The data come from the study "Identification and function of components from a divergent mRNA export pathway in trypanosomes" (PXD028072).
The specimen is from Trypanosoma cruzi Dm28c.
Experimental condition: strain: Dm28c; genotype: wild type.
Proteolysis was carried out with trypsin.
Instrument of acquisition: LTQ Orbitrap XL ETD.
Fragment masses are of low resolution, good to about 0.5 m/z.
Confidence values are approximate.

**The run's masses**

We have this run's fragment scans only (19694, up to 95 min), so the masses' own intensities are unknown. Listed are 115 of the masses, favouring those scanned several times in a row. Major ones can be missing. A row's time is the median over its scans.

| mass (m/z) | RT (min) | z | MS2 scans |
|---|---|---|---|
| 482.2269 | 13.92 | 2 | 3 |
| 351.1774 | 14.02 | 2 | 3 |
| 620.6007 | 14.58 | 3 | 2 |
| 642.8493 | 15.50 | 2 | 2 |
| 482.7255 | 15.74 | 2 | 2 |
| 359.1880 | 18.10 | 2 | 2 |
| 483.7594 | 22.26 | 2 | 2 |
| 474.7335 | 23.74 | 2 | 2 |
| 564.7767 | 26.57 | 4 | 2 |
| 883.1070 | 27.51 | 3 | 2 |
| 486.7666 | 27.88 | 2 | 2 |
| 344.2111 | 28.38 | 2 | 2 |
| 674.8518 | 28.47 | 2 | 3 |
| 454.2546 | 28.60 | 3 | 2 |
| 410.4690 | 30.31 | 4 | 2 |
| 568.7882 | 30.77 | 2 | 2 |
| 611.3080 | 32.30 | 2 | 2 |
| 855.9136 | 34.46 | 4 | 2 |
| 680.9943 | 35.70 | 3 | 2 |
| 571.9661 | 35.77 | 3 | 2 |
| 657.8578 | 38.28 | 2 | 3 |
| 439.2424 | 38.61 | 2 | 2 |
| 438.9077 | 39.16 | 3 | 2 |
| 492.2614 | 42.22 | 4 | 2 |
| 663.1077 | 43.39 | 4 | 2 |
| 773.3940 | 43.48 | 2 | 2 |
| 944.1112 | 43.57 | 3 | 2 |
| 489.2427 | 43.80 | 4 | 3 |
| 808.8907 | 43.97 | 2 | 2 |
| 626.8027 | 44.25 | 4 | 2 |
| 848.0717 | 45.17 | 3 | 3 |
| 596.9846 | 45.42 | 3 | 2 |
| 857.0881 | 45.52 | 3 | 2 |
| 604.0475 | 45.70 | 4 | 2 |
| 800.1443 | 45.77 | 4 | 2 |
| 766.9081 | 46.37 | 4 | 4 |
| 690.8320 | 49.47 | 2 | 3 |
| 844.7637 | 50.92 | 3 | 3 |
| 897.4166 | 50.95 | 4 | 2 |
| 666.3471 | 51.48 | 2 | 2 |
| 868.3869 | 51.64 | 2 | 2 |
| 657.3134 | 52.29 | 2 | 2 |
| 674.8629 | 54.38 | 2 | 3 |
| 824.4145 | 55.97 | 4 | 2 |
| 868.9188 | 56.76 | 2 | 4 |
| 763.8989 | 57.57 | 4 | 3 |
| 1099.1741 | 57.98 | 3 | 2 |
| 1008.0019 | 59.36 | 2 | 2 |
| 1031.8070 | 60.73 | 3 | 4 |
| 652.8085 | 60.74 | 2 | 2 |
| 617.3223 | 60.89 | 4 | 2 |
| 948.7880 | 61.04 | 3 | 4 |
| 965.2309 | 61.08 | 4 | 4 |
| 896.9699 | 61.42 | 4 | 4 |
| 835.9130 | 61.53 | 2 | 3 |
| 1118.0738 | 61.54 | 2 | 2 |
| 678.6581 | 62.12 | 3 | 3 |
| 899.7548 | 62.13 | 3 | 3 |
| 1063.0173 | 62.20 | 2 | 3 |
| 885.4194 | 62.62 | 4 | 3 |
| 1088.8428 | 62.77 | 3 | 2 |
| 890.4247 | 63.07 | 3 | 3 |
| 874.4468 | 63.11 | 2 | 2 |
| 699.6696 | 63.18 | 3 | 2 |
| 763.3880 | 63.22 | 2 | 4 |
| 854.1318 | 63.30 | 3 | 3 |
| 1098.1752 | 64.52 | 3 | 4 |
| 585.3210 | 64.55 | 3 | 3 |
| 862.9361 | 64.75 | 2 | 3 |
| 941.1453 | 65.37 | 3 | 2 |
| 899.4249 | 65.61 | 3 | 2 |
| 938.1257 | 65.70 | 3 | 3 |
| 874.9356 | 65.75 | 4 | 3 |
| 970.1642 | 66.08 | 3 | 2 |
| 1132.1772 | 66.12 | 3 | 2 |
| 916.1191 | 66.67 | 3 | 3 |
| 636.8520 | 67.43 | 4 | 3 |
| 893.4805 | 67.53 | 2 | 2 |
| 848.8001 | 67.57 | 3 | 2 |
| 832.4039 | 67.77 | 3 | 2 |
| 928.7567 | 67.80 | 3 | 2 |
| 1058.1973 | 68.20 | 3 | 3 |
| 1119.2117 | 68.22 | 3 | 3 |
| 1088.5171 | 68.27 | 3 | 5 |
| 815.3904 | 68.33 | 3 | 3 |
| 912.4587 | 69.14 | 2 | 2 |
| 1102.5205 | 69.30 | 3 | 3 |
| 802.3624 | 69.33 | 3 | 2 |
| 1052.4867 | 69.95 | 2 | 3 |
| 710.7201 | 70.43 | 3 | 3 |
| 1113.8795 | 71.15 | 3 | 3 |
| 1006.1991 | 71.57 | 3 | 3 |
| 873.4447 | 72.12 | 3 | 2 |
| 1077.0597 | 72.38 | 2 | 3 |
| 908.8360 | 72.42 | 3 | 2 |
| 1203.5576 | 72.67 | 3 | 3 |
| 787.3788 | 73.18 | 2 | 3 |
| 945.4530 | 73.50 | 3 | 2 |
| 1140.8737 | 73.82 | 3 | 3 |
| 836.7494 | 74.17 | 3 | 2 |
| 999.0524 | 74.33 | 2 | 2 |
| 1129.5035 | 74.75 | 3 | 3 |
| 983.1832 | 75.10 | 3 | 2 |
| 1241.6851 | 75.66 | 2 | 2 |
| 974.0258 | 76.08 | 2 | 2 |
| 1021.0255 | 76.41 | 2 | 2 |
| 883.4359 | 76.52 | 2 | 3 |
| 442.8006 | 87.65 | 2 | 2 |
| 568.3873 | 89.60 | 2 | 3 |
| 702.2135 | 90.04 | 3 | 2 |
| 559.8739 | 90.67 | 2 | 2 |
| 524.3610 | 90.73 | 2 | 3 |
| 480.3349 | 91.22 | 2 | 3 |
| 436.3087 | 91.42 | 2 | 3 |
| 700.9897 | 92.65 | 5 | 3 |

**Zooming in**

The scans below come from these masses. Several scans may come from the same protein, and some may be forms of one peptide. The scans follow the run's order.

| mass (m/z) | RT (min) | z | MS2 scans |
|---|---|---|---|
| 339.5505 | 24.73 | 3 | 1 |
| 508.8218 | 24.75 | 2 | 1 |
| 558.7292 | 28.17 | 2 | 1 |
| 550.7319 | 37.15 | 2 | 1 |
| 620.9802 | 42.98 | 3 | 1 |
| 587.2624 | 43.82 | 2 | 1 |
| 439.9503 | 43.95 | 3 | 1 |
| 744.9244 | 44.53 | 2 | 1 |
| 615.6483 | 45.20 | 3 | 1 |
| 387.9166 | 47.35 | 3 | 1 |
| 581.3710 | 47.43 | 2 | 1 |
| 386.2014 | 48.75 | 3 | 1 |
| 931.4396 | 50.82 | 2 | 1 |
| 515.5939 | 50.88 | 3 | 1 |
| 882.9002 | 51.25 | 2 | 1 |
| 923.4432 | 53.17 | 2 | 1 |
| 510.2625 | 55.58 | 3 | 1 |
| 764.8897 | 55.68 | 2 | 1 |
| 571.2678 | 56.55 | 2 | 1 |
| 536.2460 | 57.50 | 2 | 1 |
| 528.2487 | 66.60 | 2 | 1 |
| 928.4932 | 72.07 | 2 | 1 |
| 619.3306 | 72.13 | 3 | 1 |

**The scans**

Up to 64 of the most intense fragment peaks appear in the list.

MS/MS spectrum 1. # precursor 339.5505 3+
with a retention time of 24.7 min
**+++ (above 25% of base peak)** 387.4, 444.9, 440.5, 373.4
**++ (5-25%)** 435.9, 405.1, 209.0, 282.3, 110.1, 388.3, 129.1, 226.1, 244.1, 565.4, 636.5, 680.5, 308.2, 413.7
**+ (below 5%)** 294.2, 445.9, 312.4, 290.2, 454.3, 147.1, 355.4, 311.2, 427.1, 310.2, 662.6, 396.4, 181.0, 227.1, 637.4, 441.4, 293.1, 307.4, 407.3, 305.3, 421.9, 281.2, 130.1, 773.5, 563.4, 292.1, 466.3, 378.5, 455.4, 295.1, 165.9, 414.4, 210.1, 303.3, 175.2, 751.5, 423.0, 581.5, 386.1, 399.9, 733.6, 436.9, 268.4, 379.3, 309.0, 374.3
Matches:
1. HAVVRPLPK (99%)
Fragment annotation:
ion	m/z
immonium H	110.1
y(1)-H2O	129.1
y(1)	147.1
b(2)	209.0
y(2)-H2O	226.1
y(2)	244.1
b(5)^2	282.3
b(3)-H2O	290.2
b(3)	308.2
y(6)^2	355.4
b(7)^2	387.4
y(7)^2	405.1
b(4)	407.3
b(8)^2	435.9
y(8)^2	440.5
y(4)	454.3
b(5)	563.4
b(7)	773.5

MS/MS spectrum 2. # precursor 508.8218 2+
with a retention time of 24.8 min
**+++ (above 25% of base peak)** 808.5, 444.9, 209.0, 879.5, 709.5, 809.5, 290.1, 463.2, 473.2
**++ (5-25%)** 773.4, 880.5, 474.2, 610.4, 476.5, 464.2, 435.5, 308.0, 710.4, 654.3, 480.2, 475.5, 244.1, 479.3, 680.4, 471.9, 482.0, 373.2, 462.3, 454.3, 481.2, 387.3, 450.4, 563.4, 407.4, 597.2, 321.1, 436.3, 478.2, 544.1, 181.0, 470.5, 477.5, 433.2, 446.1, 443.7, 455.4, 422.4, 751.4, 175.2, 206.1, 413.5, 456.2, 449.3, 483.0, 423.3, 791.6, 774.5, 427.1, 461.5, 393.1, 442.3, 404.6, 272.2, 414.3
The same neutral mass as scan 1, in a different charge state and at about the same time. Recurring here: that scan's b(2), b(3), b(4), b(5), b(7), y(2) and y(4).
Matches:
1. HAVVRPLPK (99%)
Fragment annotation:
ion	m/z
a(2)	181.0
b(2)	209.0
y(2)	244.1
b(3)-H2O	290.1
b(3)	308.0
b(4)	407.4
y(4)	454.3
b(5)	563.4
y(5)	610.4
y(6)	709.5
y(6)+i	710.4
b(7)	773.4
b(7)+i	774.5
y(7)-NH3	791.6
y(7)	808.5
y(7)+i	809.5
y(8)	879.5
y(8)+i	880.5

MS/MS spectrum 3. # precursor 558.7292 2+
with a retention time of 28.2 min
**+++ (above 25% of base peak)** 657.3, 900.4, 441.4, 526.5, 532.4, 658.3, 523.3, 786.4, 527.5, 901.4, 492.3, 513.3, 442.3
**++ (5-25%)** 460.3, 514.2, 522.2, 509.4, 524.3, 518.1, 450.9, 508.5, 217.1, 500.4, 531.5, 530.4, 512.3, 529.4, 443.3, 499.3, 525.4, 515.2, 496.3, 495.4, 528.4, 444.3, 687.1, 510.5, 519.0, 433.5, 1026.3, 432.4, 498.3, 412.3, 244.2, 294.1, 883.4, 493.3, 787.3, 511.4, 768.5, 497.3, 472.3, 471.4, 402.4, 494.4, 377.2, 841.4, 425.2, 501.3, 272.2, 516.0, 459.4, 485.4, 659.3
Matches:
1. TDNETDFM[+15.9949]K (99%)
Fragment annotation:
ion	m/z
b(2)	217.1
y(2)	294.1
y(3)	441.4
y(7)^2	450.9
b(4)	460.3
y(8)^2	508.5
y(5)	657.3
y(5)+i	658.3
y(6)	786.4
y(6)+i	787.3
y(7)-NH3	883.4
y(7)	900.4
y(7)+i	901.4

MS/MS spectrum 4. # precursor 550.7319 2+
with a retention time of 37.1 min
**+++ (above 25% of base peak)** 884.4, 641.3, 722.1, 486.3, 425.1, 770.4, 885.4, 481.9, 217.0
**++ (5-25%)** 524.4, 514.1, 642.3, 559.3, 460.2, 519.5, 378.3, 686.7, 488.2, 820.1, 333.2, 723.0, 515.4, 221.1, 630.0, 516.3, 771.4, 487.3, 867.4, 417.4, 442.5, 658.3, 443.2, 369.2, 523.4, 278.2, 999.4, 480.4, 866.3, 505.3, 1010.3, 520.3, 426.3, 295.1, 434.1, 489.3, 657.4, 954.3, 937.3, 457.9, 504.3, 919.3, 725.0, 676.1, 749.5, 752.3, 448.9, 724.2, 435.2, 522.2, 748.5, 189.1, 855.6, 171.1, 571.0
Compared with scan 3, the neutral mass is about 15.99 Da lighter. Recurring here: that scan's b(2) and b(4). Shifted by that mass: that scan's y(2) to 278.2, y(3) to 425.1, y(5) to 641.3, y(6) to 770.4, y(7) to 884.4.
Matches:
1. TDNETDFMK (99%)
Fragment annotation:
ion	m/z
a(2)	189.1
b(2)	217.0
y(2)	278.2
y(3)	425.1
y(3)+i	426.3
b(4)	460.2
y(4)-H2O	522.2
y(5)	641.3
y(5)+i	642.3
b(6)-H2O	658.3
y(6)-H2O	752.3
y(6)	770.4
y(6)+i	771.4
y(7)-H2O	866.3
y(7)-NH3	867.4
y(7)	884.4
y(7)+i	885.4
b(8)-NH3	937.3
b(8)	954.3
y(8)	999.4

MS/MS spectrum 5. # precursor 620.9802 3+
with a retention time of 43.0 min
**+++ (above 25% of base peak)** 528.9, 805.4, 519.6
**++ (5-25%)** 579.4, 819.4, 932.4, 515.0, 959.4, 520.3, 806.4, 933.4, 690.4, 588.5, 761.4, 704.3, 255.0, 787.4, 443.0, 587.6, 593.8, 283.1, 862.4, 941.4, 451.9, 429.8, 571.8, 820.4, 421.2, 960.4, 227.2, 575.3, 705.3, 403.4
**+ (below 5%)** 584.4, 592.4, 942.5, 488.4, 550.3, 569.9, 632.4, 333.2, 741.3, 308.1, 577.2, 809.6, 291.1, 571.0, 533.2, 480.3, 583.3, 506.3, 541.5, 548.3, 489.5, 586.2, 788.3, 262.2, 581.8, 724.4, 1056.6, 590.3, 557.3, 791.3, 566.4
Matches:
1. M[+15.9949]ADKLETPPTELADVSK (99%)
Fragment annotation:
ion	m/z
y(3)	333.2
y(9)^2	480.3
y(10)^2	528.9
b(5)-H2O	557.3
b(5)	575.3
y(11)^2	579.4
y(6)	632.4
b(6)	704.3
b(6)+i	705.3
y(7)	761.4
b(7)-H2O	787.4
b(7)	805.4
b(7)+i	806.4
y(8)	862.4
y(9)-H2O	941.4
y(9)	959.4
y(9)+i	960.4
y(10)	1056.6

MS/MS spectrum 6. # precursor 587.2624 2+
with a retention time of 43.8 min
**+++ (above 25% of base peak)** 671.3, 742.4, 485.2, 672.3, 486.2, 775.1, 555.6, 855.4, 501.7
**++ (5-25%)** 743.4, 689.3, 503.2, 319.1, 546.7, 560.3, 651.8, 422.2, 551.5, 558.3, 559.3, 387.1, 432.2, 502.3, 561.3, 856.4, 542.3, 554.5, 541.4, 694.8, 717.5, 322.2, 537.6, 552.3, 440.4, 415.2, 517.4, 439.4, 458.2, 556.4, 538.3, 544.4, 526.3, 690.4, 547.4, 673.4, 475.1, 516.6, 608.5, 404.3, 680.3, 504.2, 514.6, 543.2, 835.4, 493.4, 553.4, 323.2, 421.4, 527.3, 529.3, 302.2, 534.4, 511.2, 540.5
Matches:
1. GNM[+15.9949]LAWYM[+15.9949]R (99%)
Fragment annotation:
ion	m/z
b(3)-NH3	302.2
b(3)	319.1
y(2)	322.2
b(4)-NH3	415.2
b(4)	432.2
y(3)	485.2
b(5)	503.2
b(5)+i	504.2
y(4)	671.3
y(4)+i	672.3
b(6)	689.3
b(6)+i	690.4
y(5)	742.4
y(5)+i	743.4
b(7)-NH3	835.4
y(6)	855.4
y(6)+i	856.4

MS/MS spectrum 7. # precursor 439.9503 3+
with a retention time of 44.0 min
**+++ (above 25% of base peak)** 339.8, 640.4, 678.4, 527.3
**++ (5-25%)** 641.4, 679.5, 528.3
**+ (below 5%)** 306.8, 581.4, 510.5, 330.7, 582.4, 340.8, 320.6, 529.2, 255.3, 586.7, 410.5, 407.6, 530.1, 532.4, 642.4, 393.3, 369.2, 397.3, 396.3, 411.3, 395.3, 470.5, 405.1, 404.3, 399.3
Matches:
1. RLVTGIPAIHIK (99%)
Fragment annotation:
ion	m/z
y(6)-H2O^2	330.7
y(6)^2	339.8
y(4)	510.5
b(5)	527.3
b(5)+i	528.3
b(6)	640.4
b(6)+i	641.4
y(6)	678.4
y(6)+i	679.5

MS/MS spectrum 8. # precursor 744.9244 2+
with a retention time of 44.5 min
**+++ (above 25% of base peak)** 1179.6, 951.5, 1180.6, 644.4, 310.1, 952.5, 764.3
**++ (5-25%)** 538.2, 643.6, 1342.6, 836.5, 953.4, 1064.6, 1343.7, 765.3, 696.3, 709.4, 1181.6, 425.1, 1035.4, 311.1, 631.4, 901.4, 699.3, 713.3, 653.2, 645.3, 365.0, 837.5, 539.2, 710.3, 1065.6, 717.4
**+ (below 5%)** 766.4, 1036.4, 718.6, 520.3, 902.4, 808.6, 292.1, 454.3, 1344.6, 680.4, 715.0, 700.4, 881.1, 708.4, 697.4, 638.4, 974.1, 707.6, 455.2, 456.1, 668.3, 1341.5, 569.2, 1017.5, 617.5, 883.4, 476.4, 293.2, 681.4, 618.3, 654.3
Matches:
1. IIARPSVVDIDYK (99%)
Fragment annotation:
ion	m/z
y(2)-H2O	292.1
y(2)	310.1
y(3)	425.1
b(4)	454.3
y(4)-H2O	520.3
y(4)	538.2
y(4)+i	539.2
b(6)	638.4
y(5)	653.2
y(5)+i	654.3
a(7)	709.4
b(8)	836.5
b(8)+i	837.5
b(9)	951.5
b(9)+i	952.5
y(9)-H2O	1017.5
y(9)	1035.4
y(9)+i	1036.4
b(10)	1064.6
b(10)+i	1065.6
b(11)	1179.6
b(11)+i	1180.6
b(12)	1342.6
b(12)+i	1343.7

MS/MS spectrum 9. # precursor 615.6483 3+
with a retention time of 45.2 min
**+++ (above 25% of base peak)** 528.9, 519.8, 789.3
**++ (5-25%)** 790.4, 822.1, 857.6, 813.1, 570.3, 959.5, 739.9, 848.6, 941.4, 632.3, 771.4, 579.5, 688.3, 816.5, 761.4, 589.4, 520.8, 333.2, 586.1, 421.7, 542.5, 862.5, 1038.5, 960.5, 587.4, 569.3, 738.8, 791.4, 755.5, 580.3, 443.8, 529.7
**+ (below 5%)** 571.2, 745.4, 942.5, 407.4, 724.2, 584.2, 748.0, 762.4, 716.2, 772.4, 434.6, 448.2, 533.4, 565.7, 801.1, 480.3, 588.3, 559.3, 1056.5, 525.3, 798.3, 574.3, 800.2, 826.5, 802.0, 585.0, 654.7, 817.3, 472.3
Compared with scan 5, this peptide measures about 16.00 Da lighter. Recurring here: that scan's y(6), y(7), y(8), y(9), y(9)^2, y(10), y(10)^2 and y(11)^2. Moved by the same mass: that scan's b(5) to 559.3, b(6) to 688.3, b(7) to 789.3.
Matches:
1. MADKLETPPTELADVSK (99%)
Fragment annotation:
ion	m/z
y(3)	333.2
b(8)^2	443.8
y(4)	448.2
y(9)^2	480.3
y(10)-H2O^2	519.8
y(10)^2	528.9
b(5)	559.3
y(11)-H2O^2	570.3
y(11)^2	579.5
y(6)	632.3
b(6)	688.3
y(7)	761.4
y(7)+i	762.4
b(7)-H2O	771.4
b(7)	789.3
b(7)+i	790.4
y(15)^2	822.1
y(16)-H2O^2	848.6
y(16)^2	857.6
y(8)	862.5
y(9)-H2O	941.4
y(9)-H2O+i	942.5
y(9)	959.5
y(9)+i	960.5
y(10)	1056.5

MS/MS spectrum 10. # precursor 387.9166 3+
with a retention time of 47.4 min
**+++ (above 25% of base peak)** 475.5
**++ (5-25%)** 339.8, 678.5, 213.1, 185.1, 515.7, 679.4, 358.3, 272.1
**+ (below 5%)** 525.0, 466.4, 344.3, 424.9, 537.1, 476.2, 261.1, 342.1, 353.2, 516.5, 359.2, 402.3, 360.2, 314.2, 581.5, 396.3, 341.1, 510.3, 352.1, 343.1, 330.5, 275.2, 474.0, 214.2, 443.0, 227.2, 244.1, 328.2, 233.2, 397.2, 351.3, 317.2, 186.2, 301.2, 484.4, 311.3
Matches:
1. LVTGIPAIHIK (99%)
Fragment annotation:
ion	m/z
a(2)	185.1
b(2)	213.1
y(6)^2	339.8
b(4)-H2O	353.2
y(8)^2	424.9
y(9)^2	475.5
y(10)^2	525.0
y(6)	678.5
y(6)+i	679.4

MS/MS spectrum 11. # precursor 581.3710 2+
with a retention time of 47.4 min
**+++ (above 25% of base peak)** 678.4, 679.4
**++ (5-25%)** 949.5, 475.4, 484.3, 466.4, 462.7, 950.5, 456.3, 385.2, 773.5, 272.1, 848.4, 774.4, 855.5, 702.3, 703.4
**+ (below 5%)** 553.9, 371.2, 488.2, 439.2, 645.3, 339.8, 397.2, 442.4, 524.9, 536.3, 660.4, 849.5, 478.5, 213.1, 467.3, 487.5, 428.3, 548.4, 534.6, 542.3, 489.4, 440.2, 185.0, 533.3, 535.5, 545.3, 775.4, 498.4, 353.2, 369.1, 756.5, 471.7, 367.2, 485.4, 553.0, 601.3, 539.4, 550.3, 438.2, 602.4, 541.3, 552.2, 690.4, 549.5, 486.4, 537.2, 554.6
The same neutral mass as scan 10, in a different charge state and at about the same time. Recurring here: that scan's b(2), y(6) and y(9)^2.
Matches:
1. LVTGIPAIHIK (99%)
Fragment annotation:
ion	m/z
b(2)	213.1
b(4)-H2O	353.2
b(4)	371.2
y(3)	397.2
a(5)	456.3
b(5)-H2O or y(9)-H2O^2	466.4
y(9)^2	475.4
b(5)	484.3
b(5)+i	485.4
y(6)	678.4
y(6)+i	679.4
y(8)	848.4
y(8)+i	849.5
y(9)	949.5
y(9)+i	950.5

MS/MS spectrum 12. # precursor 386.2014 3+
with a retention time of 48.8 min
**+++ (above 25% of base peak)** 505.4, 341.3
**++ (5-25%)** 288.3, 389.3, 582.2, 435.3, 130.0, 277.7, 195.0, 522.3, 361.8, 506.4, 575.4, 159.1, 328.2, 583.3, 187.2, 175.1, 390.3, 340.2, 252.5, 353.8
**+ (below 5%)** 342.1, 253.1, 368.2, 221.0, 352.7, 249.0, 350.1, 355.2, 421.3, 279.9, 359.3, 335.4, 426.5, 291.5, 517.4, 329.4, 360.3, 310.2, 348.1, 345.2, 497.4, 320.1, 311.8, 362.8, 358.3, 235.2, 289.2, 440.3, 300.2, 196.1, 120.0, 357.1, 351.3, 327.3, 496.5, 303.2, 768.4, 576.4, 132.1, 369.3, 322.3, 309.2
Matches:
1. YRDFWTLR (99%)
Fragment annotation:
ion	m/z
immonium W	159.1
y(1)	175.1
y(2)	288.3
y(5)^2	361.8
y(3)	389.3
y(3)+i	390.3
b(3) or b(6)^2	435.3
y(7)^2	497.4
y(4)	575.4
y(4)+i	576.4
b(4)	582.2
b(4)+i	583.3
b(5)	768.4

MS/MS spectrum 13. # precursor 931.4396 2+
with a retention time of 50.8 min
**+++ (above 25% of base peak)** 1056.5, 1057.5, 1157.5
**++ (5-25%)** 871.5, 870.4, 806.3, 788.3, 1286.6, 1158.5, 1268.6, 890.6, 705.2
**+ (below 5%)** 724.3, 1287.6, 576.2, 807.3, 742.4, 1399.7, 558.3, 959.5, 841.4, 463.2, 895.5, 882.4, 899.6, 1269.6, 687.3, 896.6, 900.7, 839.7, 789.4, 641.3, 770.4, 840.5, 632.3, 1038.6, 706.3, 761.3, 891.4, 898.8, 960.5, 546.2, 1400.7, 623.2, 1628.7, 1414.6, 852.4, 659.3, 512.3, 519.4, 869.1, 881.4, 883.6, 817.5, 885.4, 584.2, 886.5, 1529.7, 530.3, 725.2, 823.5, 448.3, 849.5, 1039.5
Matches:
1. M[+15.9949]ADELETPPTELADVSK (99%)
Fragment annotation:
ion	m/z
y(4)	448.3
b(4)	463.2
b(5)-H2O	558.3
b(5)	576.2
y(6)	632.3
b(6)-H2O	687.3
b(6)	705.2
b(6)+i	706.3
y(7)	761.3
b(7)-H2O	788.3
b(7)-H2O+i	789.4
b(7)	806.3
b(7)+i	807.3
y(9)	959.5
y(9)+i	960.5
y(10)-H2O	1038.6
y(10)	1056.5
y(10)+i	1057.5
y(11)	1157.5
y(11)+i	1158.5
y(12)-H2O	1268.6
y(12)	1286.6
y(12)+i	1287.6
y(13)	1399.7
y(13)+i	1400.7
b(13)	1414.6
b(14)	1529.7
b(15)	1628.7

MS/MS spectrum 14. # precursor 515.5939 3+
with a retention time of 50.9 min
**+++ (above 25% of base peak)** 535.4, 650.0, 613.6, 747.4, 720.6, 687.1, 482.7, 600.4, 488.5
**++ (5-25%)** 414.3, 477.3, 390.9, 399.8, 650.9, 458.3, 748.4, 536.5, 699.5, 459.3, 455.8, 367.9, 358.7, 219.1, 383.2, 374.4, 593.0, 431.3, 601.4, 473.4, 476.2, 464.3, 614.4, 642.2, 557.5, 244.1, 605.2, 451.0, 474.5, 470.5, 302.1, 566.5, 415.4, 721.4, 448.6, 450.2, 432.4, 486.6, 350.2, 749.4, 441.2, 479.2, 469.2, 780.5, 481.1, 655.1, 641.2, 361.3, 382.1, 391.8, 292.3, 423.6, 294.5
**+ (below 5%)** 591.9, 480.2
Matches:
1. DGM[+15.9949]RPPQFWGLPK (99%)
Fragment annotation:
ion	m/z
y(2)	244.1
b(3)-H2O	302.1
y(6)^2	374.4
b(7)-H2O^2	390.9
b(7)^2	399.8
y(4)	414.3
y(4)+i	415.4
y(11)^3 or b(4)-H2O	458.3
b(8)-H2O^2	464.3
b(8)^2	473.4
b(4)	476.2
y(9)^2	535.4
b(9)-H2O^2	557.5
y(5)	600.4
y(5)+i	601.4
y(10)^2	613.6
y(11)^2	687.1
y(6)	747.4
y(6)+i	748.4

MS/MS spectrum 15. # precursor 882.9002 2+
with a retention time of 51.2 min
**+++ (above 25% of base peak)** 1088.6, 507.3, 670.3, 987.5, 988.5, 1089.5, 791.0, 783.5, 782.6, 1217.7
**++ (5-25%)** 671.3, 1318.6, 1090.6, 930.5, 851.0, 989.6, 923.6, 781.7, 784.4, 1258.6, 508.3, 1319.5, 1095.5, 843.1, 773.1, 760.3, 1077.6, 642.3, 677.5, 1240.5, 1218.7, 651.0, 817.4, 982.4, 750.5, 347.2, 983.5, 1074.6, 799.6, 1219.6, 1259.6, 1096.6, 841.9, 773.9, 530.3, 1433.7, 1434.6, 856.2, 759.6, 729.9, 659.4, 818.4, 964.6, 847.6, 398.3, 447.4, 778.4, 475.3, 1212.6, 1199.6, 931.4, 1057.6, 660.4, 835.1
Matches:
1. IAFDTETGM[+15.9949]LYC[+57.0215]TAR (99%)
Fragment annotation:
ion	m/z
y(3)	347.2
b(4)	447.4
y(4)	507.3
y(4)+i	508.3
b(5)-H2O	530.3
y(11)-H2O^2	651.0
b(6)-H2O	659.4
y(5)	670.3
y(5)+i	671.3
b(6)	677.5
b(7)-H2O	760.3
b(7)	778.4
y(6)	783.5
y(6)+i	784.4
y(13)^2	791.0
b(8)-H2O	817.4
y(7)	930.5
y(7)+i	931.4
b(9)-H2O	964.6
b(9)	982.4
y(8)	987.5
y(8)+i	988.5
b(10)-H2O	1077.6
y(9)	1088.6
y(9)+i	1089.5
b(10)	1095.5
b(10)+i	1096.6
y(10)-H2O	1199.6
y(10)	1217.7
y(10)+i	1218.7
b(11)-H2O	1240.5
b(11)	1258.6
b(11)+i	1259.6
y(11)	1318.6
y(11)+i	1319.5
y(12)	1433.7
y(12)+i	1434.6

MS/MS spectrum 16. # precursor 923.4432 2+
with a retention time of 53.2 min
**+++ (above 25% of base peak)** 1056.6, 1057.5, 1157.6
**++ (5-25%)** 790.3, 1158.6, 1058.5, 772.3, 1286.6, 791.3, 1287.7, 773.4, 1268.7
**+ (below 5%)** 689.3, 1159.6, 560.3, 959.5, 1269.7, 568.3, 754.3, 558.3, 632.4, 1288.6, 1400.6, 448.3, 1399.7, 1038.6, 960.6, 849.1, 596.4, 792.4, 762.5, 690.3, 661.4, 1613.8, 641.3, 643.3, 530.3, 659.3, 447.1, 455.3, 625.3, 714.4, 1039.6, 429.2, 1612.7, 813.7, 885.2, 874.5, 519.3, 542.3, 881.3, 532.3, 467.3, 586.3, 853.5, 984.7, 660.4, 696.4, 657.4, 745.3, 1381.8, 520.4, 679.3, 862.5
Against scan 13, the neutral mass is about 15.99 Da lighter. Shared peaks include scan 13's y(4), y(6), y(9), y(10), y(11), y(12) and y(13). Moved by the same mass: scan 13's b(4) to 447.1, b(5) to 560.3, b(6) to 689.3, b(7) to 790.3, b(15) to 1612.7.
Matches:
1. MADELETPPTELADVSK (99%)
Fragment annotation:
ion	m/z
b(4)-H2O	429.2
b(4)	447.1
y(4)	448.3
y(5)	519.3
b(5)-H2O	542.3
b(5)	560.3
y(6)	632.4
a(6)	661.4
b(6)	689.3
b(6)+i	690.3
b(7)-H2O	772.3
b(7)	790.3
b(7)+i	791.3
y(9)	959.5
y(9)+i	960.6
y(10)-H2O	1038.6
y(10)	1056.6
y(10)+i	1057.5
y(11)	1157.6
y(11)+i	1158.6
y(12)-H2O	1268.7
y(12)	1286.6
y(12)+i	1287.7
y(13)	1399.7
y(13)+i	1400.6
b(15)	1612.7
b(15)+i	1613.8

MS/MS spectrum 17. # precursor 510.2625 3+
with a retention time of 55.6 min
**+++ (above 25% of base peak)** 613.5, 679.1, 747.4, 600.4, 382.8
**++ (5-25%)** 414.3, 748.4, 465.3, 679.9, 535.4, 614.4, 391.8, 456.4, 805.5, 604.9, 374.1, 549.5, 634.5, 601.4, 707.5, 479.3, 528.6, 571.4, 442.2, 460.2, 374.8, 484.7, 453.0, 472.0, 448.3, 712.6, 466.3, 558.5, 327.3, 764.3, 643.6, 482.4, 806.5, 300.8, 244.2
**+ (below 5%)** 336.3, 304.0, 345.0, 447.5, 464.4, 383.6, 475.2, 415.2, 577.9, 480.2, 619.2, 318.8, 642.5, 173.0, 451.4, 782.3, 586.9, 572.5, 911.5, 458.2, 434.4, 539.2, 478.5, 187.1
Against scan 14, the neutral mass is about 15.99 Da lighter. Recurring here: scan 14's y(2), y(4), y(5), y(6), y(6)^2, y(9)^2 and y(10)^2. Shifted by that mass, divided by the ion's charge: scan 14's b(4) to 460.2, b(7)^2 to 391.8, b(8)^2 to 465.3, y(11)^2 to 679.1.
Matches:
1. DGMRPPQFWGLPK (99%)
Fragment annotation:
ion	m/z
b(2)	173.0
y(2)	244.2
b(3)	304.0
y(6)^2	374.1
b(7)-H2O^2	382.8
b(7)^2	391.8
y(4)	414.3
y(4)+i	415.2
b(4)-H2O	442.2
b(8)-H2O^2	456.4
b(4)	460.2
b(8)^2	465.3
y(9)^2	535.4
b(9)-H2O^2	549.5
b(10)^2	586.9
y(5)	600.4
y(5)+i	601.4
y(10)^2	613.5
b(11)-H2O^2	634.5
y(11)^2	679.1
y(12)^2	707.5
y(6)	747.4
y(6)+i	748.4
b(7)	782.3

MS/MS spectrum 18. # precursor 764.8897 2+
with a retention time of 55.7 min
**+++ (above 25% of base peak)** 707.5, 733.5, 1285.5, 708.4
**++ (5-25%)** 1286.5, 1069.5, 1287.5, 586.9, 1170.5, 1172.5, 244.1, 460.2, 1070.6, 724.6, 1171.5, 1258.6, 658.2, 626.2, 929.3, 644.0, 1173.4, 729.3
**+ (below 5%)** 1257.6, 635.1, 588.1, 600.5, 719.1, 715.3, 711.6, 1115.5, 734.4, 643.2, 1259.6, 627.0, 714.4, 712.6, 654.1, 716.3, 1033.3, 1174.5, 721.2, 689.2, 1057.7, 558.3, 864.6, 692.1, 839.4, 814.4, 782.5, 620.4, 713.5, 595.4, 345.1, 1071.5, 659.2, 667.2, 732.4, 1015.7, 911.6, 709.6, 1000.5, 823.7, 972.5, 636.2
The same neutral mass as scan 17, at another charge and at about the same time. The peaks in common include that scan's b(4), b(10)^2, y(2) and y(12)^2.
Matches:
1. DGMRPPQFWGLPK (99%)
Fragment annotation:
ion	m/z
y(2)	244.1
b(4)	460.2
b(10)^2	586.9
y(12)^2	707.5
y(6)-H2O	729.3
b(8)	929.3
y(8)	972.5
y(9)	1069.5
y(9)+i	1070.6
b(9)	1115.5
b(10)	1172.5
b(10)+i	1173.4
b(11)	1285.5
b(11)+i	1286.5

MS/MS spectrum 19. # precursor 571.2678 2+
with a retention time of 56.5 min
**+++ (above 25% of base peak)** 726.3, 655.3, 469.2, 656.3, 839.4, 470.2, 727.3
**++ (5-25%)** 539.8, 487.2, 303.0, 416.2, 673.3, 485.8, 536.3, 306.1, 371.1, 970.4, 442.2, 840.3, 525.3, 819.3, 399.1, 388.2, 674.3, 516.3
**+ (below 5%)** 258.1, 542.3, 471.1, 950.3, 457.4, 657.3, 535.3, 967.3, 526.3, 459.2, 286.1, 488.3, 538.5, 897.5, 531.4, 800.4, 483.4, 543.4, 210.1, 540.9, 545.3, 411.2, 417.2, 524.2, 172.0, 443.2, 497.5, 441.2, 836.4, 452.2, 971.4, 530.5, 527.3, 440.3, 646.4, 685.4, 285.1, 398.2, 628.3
Matches:
1. GNMLAWYMR (99%)
Fragment annotation:
ion	m/z
b(2)	172.0
b(3)-H2O	285.1
b(3)-NH3	286.1
b(3)	303.0
y(2)	306.1
a(4)	388.2
b(4)-H2O	398.2
b(4)-NH3	399.1
b(4)	416.2
b(4)+i	417.2
y(3)-NH3	452.2
a(5)	459.2
y(3)	469.2
y(7)^2	485.8
b(5)	487.2
b(5)+i	488.3
y(4)	655.3
y(4)+i	656.3
b(6)	673.3
b(6)+i	674.3
y(5)	726.3
y(5)+i	727.3
b(7)-NH3	819.3
b(7)	836.4
y(6)	839.4
y(6)+i	840.3
b(8)-NH3	950.3
b(8)	967.3
y(7)	970.4
y(7)+i	971.4

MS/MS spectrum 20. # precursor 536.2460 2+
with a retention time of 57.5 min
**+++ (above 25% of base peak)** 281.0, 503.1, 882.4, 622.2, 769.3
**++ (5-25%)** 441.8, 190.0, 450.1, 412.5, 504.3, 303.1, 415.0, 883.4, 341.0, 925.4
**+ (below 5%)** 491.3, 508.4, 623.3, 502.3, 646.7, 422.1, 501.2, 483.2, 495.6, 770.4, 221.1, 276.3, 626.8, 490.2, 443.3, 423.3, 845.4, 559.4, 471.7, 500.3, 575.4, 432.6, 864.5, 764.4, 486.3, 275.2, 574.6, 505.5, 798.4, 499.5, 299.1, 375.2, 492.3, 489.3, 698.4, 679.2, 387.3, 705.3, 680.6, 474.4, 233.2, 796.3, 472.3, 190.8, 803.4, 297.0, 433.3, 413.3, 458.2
Matches:
1. [+42.0106]-M[+15.9949]LFSC[+57.0215]VEK (99%)
Fragment annotation:
ion	m/z
b(1)	190.0
a(2)	275.2
b(2)	303.1
y(3)	375.2
a(3)	422.1
y(7)^2	441.8
b(3)	450.1
y(5)	622.2
y(5)+i	623.3
b(5)-H2O	679.2
y(6)	769.3
y(6)+i	770.4
b(6)	796.3
y(7)-H2O	864.5
y(7)	882.4
y(7)+i	883.4
b(7)	925.4

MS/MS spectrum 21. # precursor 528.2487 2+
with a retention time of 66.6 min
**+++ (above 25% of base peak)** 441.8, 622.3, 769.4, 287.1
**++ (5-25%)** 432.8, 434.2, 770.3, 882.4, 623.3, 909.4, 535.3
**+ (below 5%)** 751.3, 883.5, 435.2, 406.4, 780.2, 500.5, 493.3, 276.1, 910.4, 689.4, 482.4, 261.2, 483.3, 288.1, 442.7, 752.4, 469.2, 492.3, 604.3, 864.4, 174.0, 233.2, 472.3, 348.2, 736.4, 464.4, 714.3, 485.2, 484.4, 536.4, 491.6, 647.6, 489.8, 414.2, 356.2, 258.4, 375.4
Compared with scan 20, this peptide measures about 15.99 Da lighter. Shared peaks include that scan's y(5), y(6), y(7) and y(7)^2. Moved by the same mass: scan 20's b(2) to 287.1, b(3) to 434.2, b(6) to 780.2, b(7) to 909.4.
Matches:
1. [+42.0106]-MLFSC[+57.0215]VEK (99%)
Fragment annotation:
ion	m/z
y(2)	276.1
b(2)	287.1
y(7)-H2O^2	432.8
b(3)	434.2
b(3)+i	435.2
y(7)^2	441.8
a(4)	493.3
y(4)	535.3
y(4)+i	536.4
y(5)	622.3
y(5)+i	623.3
y(6)-H2O	751.3
y(6)	769.4
y(6)+i	770.3
b(6)	780.2
y(7)	882.4
y(7)+i	883.5
b(7)	909.4
b(7)+i	910.4

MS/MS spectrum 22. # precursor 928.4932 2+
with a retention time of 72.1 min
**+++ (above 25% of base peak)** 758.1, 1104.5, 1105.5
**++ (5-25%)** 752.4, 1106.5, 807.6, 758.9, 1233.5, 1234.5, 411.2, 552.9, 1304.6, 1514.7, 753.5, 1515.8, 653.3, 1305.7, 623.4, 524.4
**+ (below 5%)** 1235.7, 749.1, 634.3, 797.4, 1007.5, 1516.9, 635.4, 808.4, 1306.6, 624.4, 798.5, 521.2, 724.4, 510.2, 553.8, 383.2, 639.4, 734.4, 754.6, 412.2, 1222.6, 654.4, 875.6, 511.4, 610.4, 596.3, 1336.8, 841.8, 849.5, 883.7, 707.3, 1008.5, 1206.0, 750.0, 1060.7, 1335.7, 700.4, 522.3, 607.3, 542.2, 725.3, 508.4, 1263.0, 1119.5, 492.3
Matches:
1. IEVPLAEPPLYLWC[+57.0215]R (99%)
Fragment annotation:
ion	m/z
a(4)	411.2
y(3)	521.2
y(3)+i	522.3
a(5)	524.4
y(8)^2	552.9
b(6)	623.4
y(4)	634.3
a(7)	724.4
b(7)-H2O	734.4
b(7)	752.4
b(7)+i	753.5
y(12)^2	758.1
y(5)	797.4
y(13)^2	807.6
b(8)	849.5
y(7)	1007.5
y(7)+i	1008.5
y(8)	1104.5
y(8)+i	1105.5
b(11)	1222.6
y(9)	1233.5
y(9)+i	1234.5
y(10)	1304.6
y(10)+i	1305.7
b(12)	1335.7
y(12)	1514.7
y(12)+i	1515.8

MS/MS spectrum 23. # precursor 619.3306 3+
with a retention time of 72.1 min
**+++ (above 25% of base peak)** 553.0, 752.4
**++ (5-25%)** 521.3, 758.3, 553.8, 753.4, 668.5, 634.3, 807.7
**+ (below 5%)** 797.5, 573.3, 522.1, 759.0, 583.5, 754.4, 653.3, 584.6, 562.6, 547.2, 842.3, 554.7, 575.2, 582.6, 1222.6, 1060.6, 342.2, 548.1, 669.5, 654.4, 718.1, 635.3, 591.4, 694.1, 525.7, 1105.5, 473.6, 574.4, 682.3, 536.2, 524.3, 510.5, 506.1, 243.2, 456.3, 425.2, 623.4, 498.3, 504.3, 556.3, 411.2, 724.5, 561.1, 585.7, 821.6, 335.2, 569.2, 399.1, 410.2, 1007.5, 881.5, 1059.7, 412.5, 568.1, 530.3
The same neutral mass as scan 22, at another charge and at about the same time. The peaks in common include that scan's b(11), y(3), y(4), y(5), y(7), y(8)^2, y(12)^2 and y(13)^2.
Matches:
1. IEVPLAEPPLYLWC[+57.0215]R (99%)
Fragment annotation:
ion	m/z
b(3)	342.2
y(3)	521.3
y(3)+i	522.1
y(8)^2	553.0
y(4)	634.3
y(4)+i	635.3
y(10)^2	653.3
b(12)^2	668.5
b(7)	752.4
b(7)+i	753.4
y(12)^2	758.3
y(5)	797.5
y(13)^2	807.7
y(7)	1007.5
b(11)	1222.6

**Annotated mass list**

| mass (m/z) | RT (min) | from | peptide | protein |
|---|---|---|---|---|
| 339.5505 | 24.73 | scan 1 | HAVVRPLPK | Uncharacterized protein (A0A2V2UPB6) |
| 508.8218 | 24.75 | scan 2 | HAVVRPLPK | Uncharacterized protein (A0A2V2UPB6) |
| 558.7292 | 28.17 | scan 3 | TDNETDFM[+15.9949]K | Uncharacterized protein (A0A2V2UPB6) |
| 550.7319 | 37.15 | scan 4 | TDNETDFMK | Uncharacterized protein (A0A2V2UPB6) |
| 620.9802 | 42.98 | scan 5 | M[+15.9949]ADKLETPPTELADVSK | a variant or close relative of Uncharacterized protein (A0A2V2UPB6) |
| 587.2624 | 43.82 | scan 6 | GNM[+15.9949]LAWYM[+15.9949]R | Uncharacterized protein (A0A2V2UPB6) |
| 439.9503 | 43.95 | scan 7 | RLVTGIPAIHIK | Uncharacterized protein (A0A2V2UPB6) |
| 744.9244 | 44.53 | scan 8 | IIARPSVVDIDYK | Uncharacterized protein (A0A2V2UPB6) |
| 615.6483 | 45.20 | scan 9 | MADKLETPPTELADVSK | a variant or close relative of Uncharacterized protein (A0A2V2UPB6) |
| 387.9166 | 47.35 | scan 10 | LVTGIPAIHIK | Uncharacterized protein (A0A2V2UPB6) |
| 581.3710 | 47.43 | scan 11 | LVTGIPAIHIK | Uncharacterized protein (A0A2V2UPB6) |
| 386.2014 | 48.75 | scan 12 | YRDFWTLR | Uncharacterized protein (A0A2V2UPB6) |
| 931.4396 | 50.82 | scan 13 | M[+15.9949]ADELETPPTELADVSK | a variant or close relative of Uncharacterized protein (A0A2V2UPB6) |
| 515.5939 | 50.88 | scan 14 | DGM[+15.9949]RPPQFWGLPK | Uncharacterized protein (A0A2V2UPB6) |
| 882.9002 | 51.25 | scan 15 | IAFDTETGM[+15.9949]LYC[+57.0215]TAR | Uncharacterized protein (A0A2V2UPB6) |
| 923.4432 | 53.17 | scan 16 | MADELETPPTELADVSK | a variant or close relative of Uncharacterized protein (A0A2V2UPB6) |
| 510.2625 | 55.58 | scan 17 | DGMRPPQFWGLPK | Uncharacterized protein (A0A2V2UPB6) |
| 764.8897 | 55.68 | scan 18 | DGMRPPQFWGLPK | Uncharacterized protein (A0A2V2UPB6) |
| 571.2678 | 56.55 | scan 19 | GNMLAWYMR | Uncharacterized protein (A0A2V2UPB6) |
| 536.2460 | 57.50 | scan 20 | [+42.0106]-M[+15.9949]LFSC[+57.0215]VEK | Uncharacterized protein (A0A2V2UPB6) |
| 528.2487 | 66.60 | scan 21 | [+42.0106]-MLFSC[+57.0215]VEK | Uncharacterized protein (A0A2V2UPB6) |
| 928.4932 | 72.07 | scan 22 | IEVPLAEPPLYLWC[+57.0215]R | Uncharacterized protein (A0A2V2UPB6) |
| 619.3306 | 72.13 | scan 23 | IEVPLAEPPLYLWC[+57.0215]R | Uncharacterized protein (A0A2V2UPB6) |

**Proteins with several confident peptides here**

- Scans 1, 2, 3, 4, 5, 6, 7, 8, 9, 10, 11, 12, 13, 14, 15, 16, 17, 18, 19, 20, 21, 22 and 23: 13 peptides of Uncharacterized protein (C4B63_251g12, A0A2V2UPB6) or of its close relatives.